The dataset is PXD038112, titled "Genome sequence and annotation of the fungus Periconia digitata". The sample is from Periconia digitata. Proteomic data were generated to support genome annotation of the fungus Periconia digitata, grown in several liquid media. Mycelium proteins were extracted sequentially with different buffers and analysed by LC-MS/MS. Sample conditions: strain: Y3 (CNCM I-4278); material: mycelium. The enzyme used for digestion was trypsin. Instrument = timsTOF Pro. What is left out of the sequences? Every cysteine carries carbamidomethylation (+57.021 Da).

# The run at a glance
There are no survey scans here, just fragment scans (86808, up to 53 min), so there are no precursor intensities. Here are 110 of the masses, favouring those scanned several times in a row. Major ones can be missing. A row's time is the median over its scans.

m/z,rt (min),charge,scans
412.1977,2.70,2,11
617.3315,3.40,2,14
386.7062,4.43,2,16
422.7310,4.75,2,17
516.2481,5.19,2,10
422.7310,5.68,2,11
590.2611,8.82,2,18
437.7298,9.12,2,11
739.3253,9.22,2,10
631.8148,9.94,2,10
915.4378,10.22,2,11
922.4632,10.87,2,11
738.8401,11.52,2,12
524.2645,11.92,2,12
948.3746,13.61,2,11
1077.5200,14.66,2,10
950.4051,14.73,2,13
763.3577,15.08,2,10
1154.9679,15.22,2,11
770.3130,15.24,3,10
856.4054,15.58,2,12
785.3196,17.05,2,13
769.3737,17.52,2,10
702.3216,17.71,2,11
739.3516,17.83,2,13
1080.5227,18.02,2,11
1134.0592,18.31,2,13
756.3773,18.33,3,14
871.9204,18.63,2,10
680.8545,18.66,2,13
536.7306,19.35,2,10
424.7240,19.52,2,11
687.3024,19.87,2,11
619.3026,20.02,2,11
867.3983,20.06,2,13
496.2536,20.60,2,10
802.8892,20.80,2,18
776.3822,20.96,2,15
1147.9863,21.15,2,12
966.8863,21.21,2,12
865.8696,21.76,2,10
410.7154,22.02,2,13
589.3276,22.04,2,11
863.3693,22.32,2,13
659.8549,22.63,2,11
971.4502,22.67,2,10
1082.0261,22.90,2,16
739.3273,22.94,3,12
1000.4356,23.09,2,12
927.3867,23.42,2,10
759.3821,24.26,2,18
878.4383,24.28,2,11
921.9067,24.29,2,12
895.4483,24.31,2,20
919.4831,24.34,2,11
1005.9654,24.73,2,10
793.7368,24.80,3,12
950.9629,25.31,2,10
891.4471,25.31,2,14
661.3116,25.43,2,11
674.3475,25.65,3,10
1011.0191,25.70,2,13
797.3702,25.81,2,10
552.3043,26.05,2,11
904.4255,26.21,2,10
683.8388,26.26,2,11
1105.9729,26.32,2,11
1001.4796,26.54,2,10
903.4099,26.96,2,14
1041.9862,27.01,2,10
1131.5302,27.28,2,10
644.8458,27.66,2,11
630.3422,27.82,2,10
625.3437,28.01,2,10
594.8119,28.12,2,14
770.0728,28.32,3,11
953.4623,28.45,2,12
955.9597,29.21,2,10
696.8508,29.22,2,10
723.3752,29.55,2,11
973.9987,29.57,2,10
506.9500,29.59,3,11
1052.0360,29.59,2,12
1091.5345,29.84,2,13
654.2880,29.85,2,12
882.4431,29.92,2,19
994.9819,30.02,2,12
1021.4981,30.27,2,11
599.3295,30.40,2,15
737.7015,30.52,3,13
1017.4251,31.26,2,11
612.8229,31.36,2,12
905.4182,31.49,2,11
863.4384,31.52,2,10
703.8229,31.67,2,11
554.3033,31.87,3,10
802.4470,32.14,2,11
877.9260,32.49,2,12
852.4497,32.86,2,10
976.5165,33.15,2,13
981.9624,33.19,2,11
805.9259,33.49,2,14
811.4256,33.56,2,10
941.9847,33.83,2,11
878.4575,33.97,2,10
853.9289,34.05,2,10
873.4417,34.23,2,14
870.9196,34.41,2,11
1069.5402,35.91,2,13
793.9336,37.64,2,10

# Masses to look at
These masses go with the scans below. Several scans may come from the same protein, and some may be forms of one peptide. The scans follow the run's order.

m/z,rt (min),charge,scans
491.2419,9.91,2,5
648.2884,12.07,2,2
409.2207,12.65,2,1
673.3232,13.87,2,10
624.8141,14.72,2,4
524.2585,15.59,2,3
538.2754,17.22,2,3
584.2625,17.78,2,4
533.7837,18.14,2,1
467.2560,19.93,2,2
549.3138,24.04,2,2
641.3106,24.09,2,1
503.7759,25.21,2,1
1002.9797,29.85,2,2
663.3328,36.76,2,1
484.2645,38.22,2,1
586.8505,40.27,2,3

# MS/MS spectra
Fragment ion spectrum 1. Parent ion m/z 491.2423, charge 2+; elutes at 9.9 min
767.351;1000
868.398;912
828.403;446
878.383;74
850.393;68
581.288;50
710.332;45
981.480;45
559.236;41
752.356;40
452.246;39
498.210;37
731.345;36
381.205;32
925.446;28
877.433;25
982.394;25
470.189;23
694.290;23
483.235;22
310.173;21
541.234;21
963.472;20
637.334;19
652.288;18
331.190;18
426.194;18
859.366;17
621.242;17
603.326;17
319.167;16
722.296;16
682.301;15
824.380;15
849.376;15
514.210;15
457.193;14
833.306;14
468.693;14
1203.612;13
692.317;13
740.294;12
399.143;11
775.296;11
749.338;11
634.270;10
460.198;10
Peak labels: 310.173: y2; 426.194: y8-NH3++; 452.246: y4; 581.288: y5; 692.317: y6-H2O; 710.332: y6; 749.338: y7-H2O; 767.351: y7; 850.393: y8-H2O; 868.398: y8; 981.480: p
ID: ITGEEAAYK
Reliability: 99%
Protein: 40S ribosomal protein S4 (PDIGIT_LOCUS10847, A0A9W4XXG3)

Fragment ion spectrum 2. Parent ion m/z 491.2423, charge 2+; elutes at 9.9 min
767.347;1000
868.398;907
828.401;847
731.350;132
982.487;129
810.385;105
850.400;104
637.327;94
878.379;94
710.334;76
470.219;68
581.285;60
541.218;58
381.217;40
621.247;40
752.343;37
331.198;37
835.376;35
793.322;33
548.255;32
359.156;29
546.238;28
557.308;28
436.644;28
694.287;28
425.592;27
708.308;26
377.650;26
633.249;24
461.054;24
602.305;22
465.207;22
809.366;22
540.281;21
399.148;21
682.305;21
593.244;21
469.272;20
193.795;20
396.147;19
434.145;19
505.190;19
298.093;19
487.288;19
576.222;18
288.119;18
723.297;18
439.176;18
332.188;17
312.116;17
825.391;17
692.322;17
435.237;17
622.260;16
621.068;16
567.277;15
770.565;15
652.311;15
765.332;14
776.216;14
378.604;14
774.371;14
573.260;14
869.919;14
The same precursor as scan 1 and at about the same time. Shared peaks include that scan's y5, y6, y7 and y8.
Peak labels: 288.119: int. TGE; 381.217: y3; 581.285: y5; 692.322: y6-H2O; 710.334: y6; 767.347: y7; 835.376: b8; 850.400: y8-H2O; 868.398: y8
ID: ITGEEAAYK
Reliability: 99%
Protein: 40S ribosomal protein S4 (PDIGIT_LOCUS10847, A0A9W4XXG3)

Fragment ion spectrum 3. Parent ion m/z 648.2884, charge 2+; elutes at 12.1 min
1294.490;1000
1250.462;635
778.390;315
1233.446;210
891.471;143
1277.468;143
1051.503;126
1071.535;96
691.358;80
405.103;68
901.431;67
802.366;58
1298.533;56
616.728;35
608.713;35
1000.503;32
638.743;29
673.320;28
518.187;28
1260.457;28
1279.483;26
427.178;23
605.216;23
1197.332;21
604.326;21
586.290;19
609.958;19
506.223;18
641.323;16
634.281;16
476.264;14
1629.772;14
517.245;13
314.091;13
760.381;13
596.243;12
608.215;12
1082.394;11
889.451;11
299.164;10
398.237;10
Peak labels: 405.103: b3; 476.264: y4; 517.245: y9-H2O++; 518.187: b4; 604.326: y5; 605.216: b5; 691.358: y6; 760.381: y7-H2O; 778.390: y7; 891.471: y8; 1051.503: y9
ID: DECISSQETVK
Reliability: 99%
Protein: Uncharacterized protein (PDIGIT_LOCUS394, A0A9W4U1A0)

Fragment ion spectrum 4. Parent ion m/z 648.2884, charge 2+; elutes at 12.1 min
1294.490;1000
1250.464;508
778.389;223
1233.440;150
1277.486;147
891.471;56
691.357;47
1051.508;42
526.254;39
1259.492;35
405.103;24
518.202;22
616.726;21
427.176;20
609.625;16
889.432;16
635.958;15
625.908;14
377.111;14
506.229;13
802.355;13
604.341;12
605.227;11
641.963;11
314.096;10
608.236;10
Same precursor as scan 3 and at about the same time. Recurring here: that scan's b3, b5, y6, y7, y8 and y9.
Peak labels: 377.111: a3; 405.103: b3; 526.254: y9++; 605.227: b5; 691.357: y6; 778.389: y7; 891.471: y8; 1051.508: y9
ID: DECISSQETVK
Reliability: 99%
Protein: Uncharacterized protein (PDIGIT_LOCUS394, A0A9W4U1A0)

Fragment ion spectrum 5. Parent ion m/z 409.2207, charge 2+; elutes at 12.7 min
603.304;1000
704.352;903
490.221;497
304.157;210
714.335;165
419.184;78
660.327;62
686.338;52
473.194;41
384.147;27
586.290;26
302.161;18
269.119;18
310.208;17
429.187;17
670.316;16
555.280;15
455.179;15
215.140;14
Peak labels: 215.140: b2; 304.157: y2; 310.208: b3-H2O; 419.184: y3; 473.194: y4-NH3; 490.221: y4; 603.304: y5; 686.338: y6-H2O; 704.352: y6
ID: LTIADER
Reliability: 99%
Protein: 40S ribosomal protein S4 (PDIGIT_LOCUS10847, A0A9W4XXG3)

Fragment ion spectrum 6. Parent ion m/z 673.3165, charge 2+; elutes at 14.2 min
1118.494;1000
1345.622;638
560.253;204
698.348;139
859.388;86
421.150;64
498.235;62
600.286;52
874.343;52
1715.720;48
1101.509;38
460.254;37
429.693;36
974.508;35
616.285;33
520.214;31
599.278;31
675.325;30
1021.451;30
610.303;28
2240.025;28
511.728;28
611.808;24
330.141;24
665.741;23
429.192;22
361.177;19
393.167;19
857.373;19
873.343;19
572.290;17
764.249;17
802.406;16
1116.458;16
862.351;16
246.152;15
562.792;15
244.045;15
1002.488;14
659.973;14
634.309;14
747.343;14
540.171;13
Peak labels: 246.152: y2; 361.177: y3; 421.150: int. PYC; 429.693: y7++; 498.235: y4; 520.214: int. PYCV; 599.278: y5; 616.285: y10++; 698.348: y6; 747.343: b7; 1021.451: y8; 1118.494: y9; 1345.622: p
ID: GGIPYCVTHDAR
Reliability: 99%
Protein: 40S ribosomal protein S4 (PDIGIT_LOCUS10847, A0A9W4XXG3)

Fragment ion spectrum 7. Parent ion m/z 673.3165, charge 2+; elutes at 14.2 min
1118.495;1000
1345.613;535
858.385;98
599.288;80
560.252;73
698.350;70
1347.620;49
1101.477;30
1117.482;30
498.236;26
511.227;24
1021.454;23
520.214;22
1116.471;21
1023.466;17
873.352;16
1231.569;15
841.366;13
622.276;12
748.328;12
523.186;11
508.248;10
The same precursor as scan 6 and at about the same time. The peaks in common include scan 6's y4, y5, y6, y8 and y9.
Peak labels: 498.236: y4; 511.227: y8++; 599.288: y5; 698.350: y6; 841.366: y7-NH3; 858.385: y7; 1021.454: y8; 1101.477: y9-NH3; 1118.495: y9; 1231.569: y10
ID: GGIPYCVTHDAR
Reliability: 99%
Protein: 40S ribosomal protein S4 (PDIGIT_LOCUS10847, A0A9W4XXG3)

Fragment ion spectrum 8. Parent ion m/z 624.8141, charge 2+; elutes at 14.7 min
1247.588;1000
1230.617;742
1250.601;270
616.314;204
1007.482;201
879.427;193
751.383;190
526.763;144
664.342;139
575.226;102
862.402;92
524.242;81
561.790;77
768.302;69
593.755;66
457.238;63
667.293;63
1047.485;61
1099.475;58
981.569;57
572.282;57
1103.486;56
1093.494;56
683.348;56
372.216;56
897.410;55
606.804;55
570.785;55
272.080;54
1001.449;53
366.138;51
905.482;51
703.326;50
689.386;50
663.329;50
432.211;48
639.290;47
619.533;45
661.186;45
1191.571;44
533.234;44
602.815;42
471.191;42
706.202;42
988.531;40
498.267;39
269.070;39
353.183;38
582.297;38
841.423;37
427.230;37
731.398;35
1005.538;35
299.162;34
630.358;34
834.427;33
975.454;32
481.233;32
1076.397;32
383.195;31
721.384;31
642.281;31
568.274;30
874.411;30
Peak labels: 353.183: b4-NH3; 481.233: b5-NH3; 498.267: b5; 568.274: b6-NH3; 616.314: p-NH3++; 664.342: y6; 751.383: y7; 862.402: y8-NH3; 879.427: y8; 1007.482: y10
ID: QLGAQSGSTMIR
Reliability: 85%
Protein: ABC1 atypical kinase-like domain-containing protein (PDIGIT_LOCUS13235, A0A9W4USS0)

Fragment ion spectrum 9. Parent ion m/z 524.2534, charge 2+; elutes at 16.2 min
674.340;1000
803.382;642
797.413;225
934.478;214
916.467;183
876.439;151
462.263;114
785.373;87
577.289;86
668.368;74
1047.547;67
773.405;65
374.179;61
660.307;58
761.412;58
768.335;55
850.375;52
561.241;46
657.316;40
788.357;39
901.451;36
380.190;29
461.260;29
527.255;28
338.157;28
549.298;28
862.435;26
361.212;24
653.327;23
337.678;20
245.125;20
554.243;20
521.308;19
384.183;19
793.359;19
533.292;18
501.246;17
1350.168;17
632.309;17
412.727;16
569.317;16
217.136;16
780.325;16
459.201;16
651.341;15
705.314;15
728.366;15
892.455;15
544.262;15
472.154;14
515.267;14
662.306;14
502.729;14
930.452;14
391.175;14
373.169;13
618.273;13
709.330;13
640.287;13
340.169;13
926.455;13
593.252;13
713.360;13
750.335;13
Peak labels: 217.136: a2; 337.678: y6++; 361.212: y3; 462.263: y4; 577.289: y5; 657.316: y6-NH3; 674.340: y6; 785.373: y7-H2O; 803.382: y7; 916.467: y8
ID: MLEPDTSVR
Reliability: 99%
Protein: AB hydrolase-1 domain-containing protein (PDIGIT_LOCUS14587, A0A9W4XUR5)

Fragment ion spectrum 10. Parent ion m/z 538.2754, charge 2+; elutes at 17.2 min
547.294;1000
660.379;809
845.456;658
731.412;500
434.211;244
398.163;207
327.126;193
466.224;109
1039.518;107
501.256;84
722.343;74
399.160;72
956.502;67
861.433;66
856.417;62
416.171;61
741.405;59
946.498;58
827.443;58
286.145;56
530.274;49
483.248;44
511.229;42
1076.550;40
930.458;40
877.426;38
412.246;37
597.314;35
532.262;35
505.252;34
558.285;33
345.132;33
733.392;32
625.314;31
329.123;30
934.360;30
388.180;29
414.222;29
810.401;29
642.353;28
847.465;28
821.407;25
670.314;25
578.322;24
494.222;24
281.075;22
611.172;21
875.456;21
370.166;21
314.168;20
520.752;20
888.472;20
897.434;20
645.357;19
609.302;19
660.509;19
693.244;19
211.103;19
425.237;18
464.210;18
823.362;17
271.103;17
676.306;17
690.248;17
Peak labels: 286.145: y2-NH3; 327.126: b3-H2O; 345.132: b3; 388.180: a4; 398.163: b4-H2O; 412.246: int. NAIL; 416.171: b4; 434.211: y3; 547.294: y4; 625.314: b6-NH3; 660.379: y5; 731.412: y6; 845.456: y7; 946.498: y8
ID: ETNAILMQR
Reliability: 99%
Protein: 40S ribosomal protein S4 (PDIGIT_LOCUS10847, A0A9W4XXG3)

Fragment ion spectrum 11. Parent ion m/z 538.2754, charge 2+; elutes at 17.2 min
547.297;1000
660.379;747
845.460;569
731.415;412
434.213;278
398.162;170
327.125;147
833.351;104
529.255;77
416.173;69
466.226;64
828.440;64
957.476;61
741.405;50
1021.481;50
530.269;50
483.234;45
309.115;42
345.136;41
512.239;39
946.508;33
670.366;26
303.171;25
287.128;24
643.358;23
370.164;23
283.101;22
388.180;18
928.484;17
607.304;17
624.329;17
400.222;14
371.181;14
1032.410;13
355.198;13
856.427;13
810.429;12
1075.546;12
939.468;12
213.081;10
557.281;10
Same precursor as scan 10 and at about the same time. Shared peaks include scan 10's b3, b4, y3, y4, y5, y6, y7 and y8.
Peak labels: 303.171: y2; 327.125: b3-H2O; 345.136: b3; 388.180: a4; 398.162: b4-H2O; 416.173: b4; 434.213: y3; 529.255: b5; 530.269: y4-NH3; 547.297: y4; 624.329: b6-H2O; 643.358: y5-NH3; 660.379: y5; 731.415: y6; 845.460: y7; 928.484: y8-H2O; 946.508: y8; 1075.546: p
ID: ETNAILMQR
Reliability: 99%
Protein: 40S ribosomal protein S4 (PDIGIT_LOCUS10847, A0A9W4XXG3)

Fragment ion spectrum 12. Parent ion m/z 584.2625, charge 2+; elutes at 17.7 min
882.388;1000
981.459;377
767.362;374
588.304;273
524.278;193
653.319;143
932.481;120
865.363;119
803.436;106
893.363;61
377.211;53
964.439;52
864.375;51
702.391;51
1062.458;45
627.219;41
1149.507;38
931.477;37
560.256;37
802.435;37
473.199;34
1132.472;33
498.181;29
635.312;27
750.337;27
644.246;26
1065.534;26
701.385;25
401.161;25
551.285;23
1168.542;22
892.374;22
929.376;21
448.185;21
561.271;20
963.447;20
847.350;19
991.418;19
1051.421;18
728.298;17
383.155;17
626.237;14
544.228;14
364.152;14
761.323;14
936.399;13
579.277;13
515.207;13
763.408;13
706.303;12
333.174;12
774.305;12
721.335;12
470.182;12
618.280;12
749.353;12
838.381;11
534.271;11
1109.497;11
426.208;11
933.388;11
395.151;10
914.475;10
Peak labels: 377.211: y3; 383.155: b4-H2O; 401.161: b4; 498.181: b5-NH3; 515.207: b5; 524.278: y4; 626.237: b6-H2O; 627.219: b6-NH3; 635.312: y5-H2O; 644.246: b6; 653.319: y5; 749.353: y6-H2O; 750.337: y6-NH3; 767.362: y6; 864.375: y7-H2O; 865.363: y7-NH3; 882.388: y7; 963.447: y8-H2O; 981.459: y8
ID: DAVDNEFTTR
Reliability: 99%
Protein: 40S ribosomal protein S4 (PDIGIT_LOCUS10847, A0A9W4XXG3)
Probable second peptide in the scan: SFETLPASSAR, 2+, precursor 583.29. Ions: 588.304: y6; 701.385: y7; 802.435: y8; 931.477: y9

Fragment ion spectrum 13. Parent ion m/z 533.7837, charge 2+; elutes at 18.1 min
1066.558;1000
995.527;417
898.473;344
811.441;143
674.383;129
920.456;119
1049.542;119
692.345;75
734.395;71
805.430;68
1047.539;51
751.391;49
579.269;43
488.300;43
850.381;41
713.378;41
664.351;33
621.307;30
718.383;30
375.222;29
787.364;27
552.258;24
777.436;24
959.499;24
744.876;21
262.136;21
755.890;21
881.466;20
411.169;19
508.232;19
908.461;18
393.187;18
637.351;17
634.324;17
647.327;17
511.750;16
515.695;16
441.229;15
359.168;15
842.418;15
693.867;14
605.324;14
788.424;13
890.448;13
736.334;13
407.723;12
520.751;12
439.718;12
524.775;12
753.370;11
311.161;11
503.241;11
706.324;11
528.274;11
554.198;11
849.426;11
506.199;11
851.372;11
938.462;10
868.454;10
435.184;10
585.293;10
Peak labels: 262.136: y2; 375.222: y3; 393.187: b4; 441.229: y7-NH3++; 488.300: y4; 524.775: p-H2O++; 579.269: b5; 621.307: int. PSHWL; 664.351: a6; 674.383: y5; 692.345: b6; 734.395: int. PSHWLL; 777.436: a7; 805.430: b7; 811.441: y6; 898.473: y7; 920.456: b8; 995.527: y8; 1066.558: p
ID: APSHWLLDK
Reliability: 99%
Protein: 40S ribosomal protein S4 (PDIGIT_LOCUS10847, A0A9W4XXG3)

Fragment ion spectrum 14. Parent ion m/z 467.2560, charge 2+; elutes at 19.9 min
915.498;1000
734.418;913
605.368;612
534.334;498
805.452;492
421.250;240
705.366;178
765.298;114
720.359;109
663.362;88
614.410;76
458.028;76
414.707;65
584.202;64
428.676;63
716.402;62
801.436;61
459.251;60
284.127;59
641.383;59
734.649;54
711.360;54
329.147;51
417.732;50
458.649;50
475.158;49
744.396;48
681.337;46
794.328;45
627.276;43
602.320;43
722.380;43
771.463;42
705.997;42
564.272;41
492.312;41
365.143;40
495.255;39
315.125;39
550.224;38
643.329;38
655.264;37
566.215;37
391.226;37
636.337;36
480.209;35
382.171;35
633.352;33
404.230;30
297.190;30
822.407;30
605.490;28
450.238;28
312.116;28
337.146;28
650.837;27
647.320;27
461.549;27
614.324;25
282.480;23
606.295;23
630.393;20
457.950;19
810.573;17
Peak labels: 312.116: b3-NH3; 329.147: b3; 382.171: b4-H2O; 404.230: y3-NH3; 421.250: y3; 495.255: b5-H2O; 534.334: y4; 605.368: y5; 716.402: y6-H2O; 734.418: y6; 805.452: y7
ID: QAEALFVR
Reliability: 99%
Protein: AB hydrolase-1 domain-containing protein (PDIGIT_LOCUS14587, A0A9W4XUR5)

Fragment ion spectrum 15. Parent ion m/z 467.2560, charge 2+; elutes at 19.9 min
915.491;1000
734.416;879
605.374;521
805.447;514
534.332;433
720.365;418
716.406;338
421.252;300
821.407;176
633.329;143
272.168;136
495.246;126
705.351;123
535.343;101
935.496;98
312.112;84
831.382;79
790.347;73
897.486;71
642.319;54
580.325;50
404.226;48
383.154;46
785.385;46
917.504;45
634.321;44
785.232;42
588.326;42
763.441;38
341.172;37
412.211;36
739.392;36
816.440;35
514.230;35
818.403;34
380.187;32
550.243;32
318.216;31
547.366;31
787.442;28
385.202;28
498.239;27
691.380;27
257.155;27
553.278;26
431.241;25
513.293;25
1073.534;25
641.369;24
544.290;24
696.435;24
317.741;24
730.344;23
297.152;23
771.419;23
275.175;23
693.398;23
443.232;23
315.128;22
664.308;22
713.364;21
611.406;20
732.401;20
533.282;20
The same precursor as scan 14 and at about the same time. Shared peaks include that scan's y3, y4, y5, y6 and y7.
Peak labels: 257.155: y2-NH3; 312.112: b3-NH3; 383.154: b4-NH3; 385.202: int. AEAL; 404.226: y3-NH3; 421.252: y3; 495.246: b5-H2O; 534.332: y4; 605.374: y5; 642.319: b6-H2O; 716.406: y6-H2O; 734.416: y6; 787.442: y7-H2O; 805.447: y7
ID: QAEALFVR
Reliability: 99%
Protein: AB hydrolase-1 domain-containing protein (PDIGIT_LOCUS14587, A0A9W4XUR5)

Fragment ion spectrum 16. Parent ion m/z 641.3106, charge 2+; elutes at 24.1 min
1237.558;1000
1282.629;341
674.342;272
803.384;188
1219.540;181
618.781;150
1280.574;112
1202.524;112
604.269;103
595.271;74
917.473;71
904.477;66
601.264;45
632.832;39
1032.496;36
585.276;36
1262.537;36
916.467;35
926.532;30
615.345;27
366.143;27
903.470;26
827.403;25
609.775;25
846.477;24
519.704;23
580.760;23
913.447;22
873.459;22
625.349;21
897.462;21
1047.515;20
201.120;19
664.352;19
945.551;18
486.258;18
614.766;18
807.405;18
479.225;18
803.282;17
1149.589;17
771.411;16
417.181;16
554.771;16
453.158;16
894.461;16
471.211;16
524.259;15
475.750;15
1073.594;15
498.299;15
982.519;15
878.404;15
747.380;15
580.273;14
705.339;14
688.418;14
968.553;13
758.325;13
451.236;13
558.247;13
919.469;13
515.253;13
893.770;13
Against scan 9, the neutral mass is about 234.11 Da heavier. Recurring here: that scan's y6, y7 and y8.
Peak labels: 366.143: b3; 451.236: a4; 479.225: b4; 515.253: y9-H2O++; 524.259: y9++; 674.342: y6; 705.339: b6; 803.384: y7; 916.467: y8; 1047.515: y9
ID: AYMLEPDTSVR
Reliability: 98%
Protein: AB hydrolase-1 domain-containing protein (PDIGIT_LOCUS14587, A0A9W4XUR5)

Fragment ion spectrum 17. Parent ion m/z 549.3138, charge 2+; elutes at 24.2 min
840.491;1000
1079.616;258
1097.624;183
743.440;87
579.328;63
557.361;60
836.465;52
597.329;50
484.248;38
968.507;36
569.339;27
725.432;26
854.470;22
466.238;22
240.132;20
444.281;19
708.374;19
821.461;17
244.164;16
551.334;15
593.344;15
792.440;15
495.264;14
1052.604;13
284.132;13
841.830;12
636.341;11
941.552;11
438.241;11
Peak labels: 240.132: b2-H2O; 244.164: y2; 444.281: y4; 484.248: int. PWIS; 557.361: y5; 636.341: b5-H2O; 725.432: y6-H2O; 743.440: y6; 836.465: b7-H2O; 840.491: y7; 854.470: b7; 1097.624: p
ID: EKPWISLPK
Reliability: 99%
Protein: 40S ribosomal protein S4 (PDIGIT_LOCUS10847, A0A9W4XXG3)

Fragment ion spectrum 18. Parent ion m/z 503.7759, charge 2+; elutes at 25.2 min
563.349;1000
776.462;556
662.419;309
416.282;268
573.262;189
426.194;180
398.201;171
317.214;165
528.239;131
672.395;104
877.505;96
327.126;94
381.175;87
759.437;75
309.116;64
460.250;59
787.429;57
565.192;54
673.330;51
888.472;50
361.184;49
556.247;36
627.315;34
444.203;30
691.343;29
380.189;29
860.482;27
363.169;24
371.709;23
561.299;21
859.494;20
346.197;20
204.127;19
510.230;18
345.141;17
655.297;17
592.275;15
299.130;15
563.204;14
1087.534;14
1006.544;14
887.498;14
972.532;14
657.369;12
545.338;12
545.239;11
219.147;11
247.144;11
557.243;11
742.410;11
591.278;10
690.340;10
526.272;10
Peak labels: 219.147: int. VF-CO; 247.144: int. VF; 317.214: y3; 327.126: b3-H2O; 345.141: b3; 361.184: int. NVF; 416.282: y4; 426.194: b4-H2O; 444.203: b4; 460.250: int. NVFV; 563.349: y5; 573.262: b5-H2O; 591.278: b5; 662.419: y6; 690.340: b6; 759.437: y7-NH3; 776.462: y7; 859.494: y8-H2O; 860.482: y8-NH3; 877.505: y8; 1006.544: p
ID: ETNVFVIGK
Reliability: 99%
Protein: 40S ribosomal protein S4 (PDIGIT_LOCUS10847, A0A9W4XXG3)

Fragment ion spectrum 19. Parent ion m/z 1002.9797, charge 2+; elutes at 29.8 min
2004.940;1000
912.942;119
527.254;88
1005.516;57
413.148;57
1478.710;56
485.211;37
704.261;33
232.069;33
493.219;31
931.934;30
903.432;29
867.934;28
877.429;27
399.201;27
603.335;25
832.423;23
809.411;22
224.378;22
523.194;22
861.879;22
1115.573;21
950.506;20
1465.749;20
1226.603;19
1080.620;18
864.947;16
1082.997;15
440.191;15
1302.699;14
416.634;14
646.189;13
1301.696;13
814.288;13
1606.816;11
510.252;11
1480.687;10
Peak labels: 399.201: b4; 413.148: y3; 523.194: y4-H2O; 527.254: b5; 704.261: y5; 867.934: y15++; 903.432: b17-H2O++; 931.934: y16++; 1301.696: b13; 1302.699: b13 isotope; 1478.710: y13
ID: AAQQQPGGVTHLLYQCAY
Reliability: 90%
Protein: AB hydrolase-1 domain-containing protein (PDIGIT_LOCUS14587, A0A9W4XUR5)

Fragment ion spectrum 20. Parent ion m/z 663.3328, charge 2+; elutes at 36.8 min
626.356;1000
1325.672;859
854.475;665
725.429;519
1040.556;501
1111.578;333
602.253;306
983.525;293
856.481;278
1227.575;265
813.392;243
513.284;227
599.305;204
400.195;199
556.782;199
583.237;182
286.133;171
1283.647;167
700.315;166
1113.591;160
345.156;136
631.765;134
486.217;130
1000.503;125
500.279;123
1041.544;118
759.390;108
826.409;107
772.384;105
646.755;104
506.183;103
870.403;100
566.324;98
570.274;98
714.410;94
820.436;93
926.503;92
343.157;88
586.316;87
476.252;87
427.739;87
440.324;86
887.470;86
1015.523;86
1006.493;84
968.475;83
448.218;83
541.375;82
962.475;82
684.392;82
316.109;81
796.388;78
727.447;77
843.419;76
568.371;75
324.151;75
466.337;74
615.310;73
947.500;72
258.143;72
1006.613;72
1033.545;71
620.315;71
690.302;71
Peak labels: 258.143: a3; 286.133: b3; 343.157: b4; 400.195: y3; 427.739: y7++; 513.284: y4; 583.237: b6-H2O; 626.356: y5; 700.315: b7; 725.429: y6; 813.392: b8; 854.475: y7; 983.525: y8; 1040.556: y9; 1111.578: y10; 1325.672: p
ID: VDAGEEVLLIMH
Reliability: 99%
Protein: AB hydrolase-1 domain-containing protein (PDIGIT_LOCUS14587, A0A9W4XUR5)

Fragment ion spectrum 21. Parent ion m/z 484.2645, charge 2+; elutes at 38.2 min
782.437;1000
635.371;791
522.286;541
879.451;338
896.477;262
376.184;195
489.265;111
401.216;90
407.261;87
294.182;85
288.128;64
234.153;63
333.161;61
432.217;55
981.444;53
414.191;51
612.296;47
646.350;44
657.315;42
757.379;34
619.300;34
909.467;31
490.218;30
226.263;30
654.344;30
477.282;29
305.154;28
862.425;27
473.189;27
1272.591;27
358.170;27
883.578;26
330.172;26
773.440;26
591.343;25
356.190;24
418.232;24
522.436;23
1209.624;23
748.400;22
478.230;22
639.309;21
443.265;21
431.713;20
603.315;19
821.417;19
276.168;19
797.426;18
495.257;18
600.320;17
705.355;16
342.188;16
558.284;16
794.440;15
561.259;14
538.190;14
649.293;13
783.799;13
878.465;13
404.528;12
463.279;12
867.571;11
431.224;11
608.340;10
Peak labels: 276.168: y2-H2O; 294.182: y2; 305.154: a3; 376.184: int. FLD; 407.261: y3; 489.265: int. FLDL; 522.286: y4; 561.259: b5; 635.371: y5; 657.315: b6-NH3; 782.437: y6; 821.417: b7; 878.465: y7-H2O; 879.451: y7-NH3; 896.477: y7
ID: ANFLDLFK
Reliability: 99%
Protein: ABC1 atypical kinase-like domain-containing protein (PDIGIT_LOCUS13235, A0A9W4USS0)

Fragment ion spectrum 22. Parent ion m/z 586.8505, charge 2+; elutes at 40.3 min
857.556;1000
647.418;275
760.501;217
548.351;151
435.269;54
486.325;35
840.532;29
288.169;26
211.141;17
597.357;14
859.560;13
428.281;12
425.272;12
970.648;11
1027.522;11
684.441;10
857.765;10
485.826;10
Peak labels: 211.141: int. LP; 435.269: y3; 485.826: y8++; 548.351: y4; 647.418: y5; 760.501: y6; 840.532: y7-NH3; 857.556: y7; 970.648: y8
ID: DSLPLVIFLR
Reliability: 99%
Protein: 40S ribosomal protein S4 (PDIGIT_LOCUS10847, A0A9W4XXG3)

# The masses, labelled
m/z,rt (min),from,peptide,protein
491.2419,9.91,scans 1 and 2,ITGEEAAYK,40S ribosomal protein S4 (A0A9W4XXG3)
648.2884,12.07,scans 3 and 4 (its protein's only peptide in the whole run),DECISSQETVK,Uncharacterized protein (A0A9W4U1A0) (rests on one peptide)
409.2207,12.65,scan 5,LTIADER,40S ribosomal protein S4 (A0A9W4XXG3)
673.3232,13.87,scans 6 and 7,GGIPYCVTHDAR,40S ribosomal protein S4 (A0A9W4XXG3)
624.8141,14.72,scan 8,QLGAQSGSTMIR,ABC1 atypical kinase-like domain-containing protein (A0A9W4USS0)
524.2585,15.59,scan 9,MLEPDTSVR,AB hydrolase-1 domain-containing protein (A0A9W4XUR5)
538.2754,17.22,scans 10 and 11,ETNAILMQR,40S ribosomal protein S4 (A0A9W4XXG3)
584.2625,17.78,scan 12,DAVDNEFTTR,40S ribosomal protein S4 (A0A9W4XXG3)
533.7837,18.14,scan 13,APSHWLLDK,40S ribosomal protein S4 (A0A9W4XXG3)
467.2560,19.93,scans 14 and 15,QAEALFVR,AB hydrolase-1 domain-containing protein (A0A9W4XUR5)
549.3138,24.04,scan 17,EKPWISLPK,40S ribosomal protein S4 (A0A9W4XXG3)
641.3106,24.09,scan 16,AYMLEPDTSVR,AB hydrolase-1 domain-containing protein (A0A9W4XUR5)
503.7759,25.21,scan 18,ETNVFVIGK,40S ribosomal protein S4 (A0A9W4XXG3)
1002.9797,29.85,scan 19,AAQQQPGGVTHLLYQCAY,AB hydrolase-1 domain-containing protein (A0A9W4XUR5)
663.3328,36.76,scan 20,VDAGEEVLLIMH,AB hydrolase-1 domain-containing protein (A0A9W4XUR5)
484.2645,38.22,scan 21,ANFLDLFK,ABC1 atypical kinase-like domain-containing protein (A0A9W4USS0)
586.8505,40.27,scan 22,DSLPLVIFLR,40S ribosomal protein S4 (A0A9W4XXG3)

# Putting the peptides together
- Scans 1, 2, 5, 6, 7, 10, 11, 12, 13, 17, 18 and 22: 9 peptides of 40S ribosomal protein S4 (PDIGIT_LOCUS10847, A0A9W4XXG3). These scans cover residues 14-22, 40-49, 60-68, 114-122, 134-145, 212-239 and 245-251 of its 262 residues.
- Scans 8 and 21: 2 peptides of ABC1 atypical kinase-like domain-containing protein (PDIGIT_LOCUS13235, A0A9W4USS0). These scans cover residues 525-532 and 640-651 of its 690 residues.
- Scans 9, 14, 15, 16, 19 and 20: 5 peptides of AB hydrolase-1 domain-containing protein (PDIGIT_LOCUS14587, A0A9W4XUR5). These scans cover residues 69-80, 101-127 and 172-179 of its 263 residues.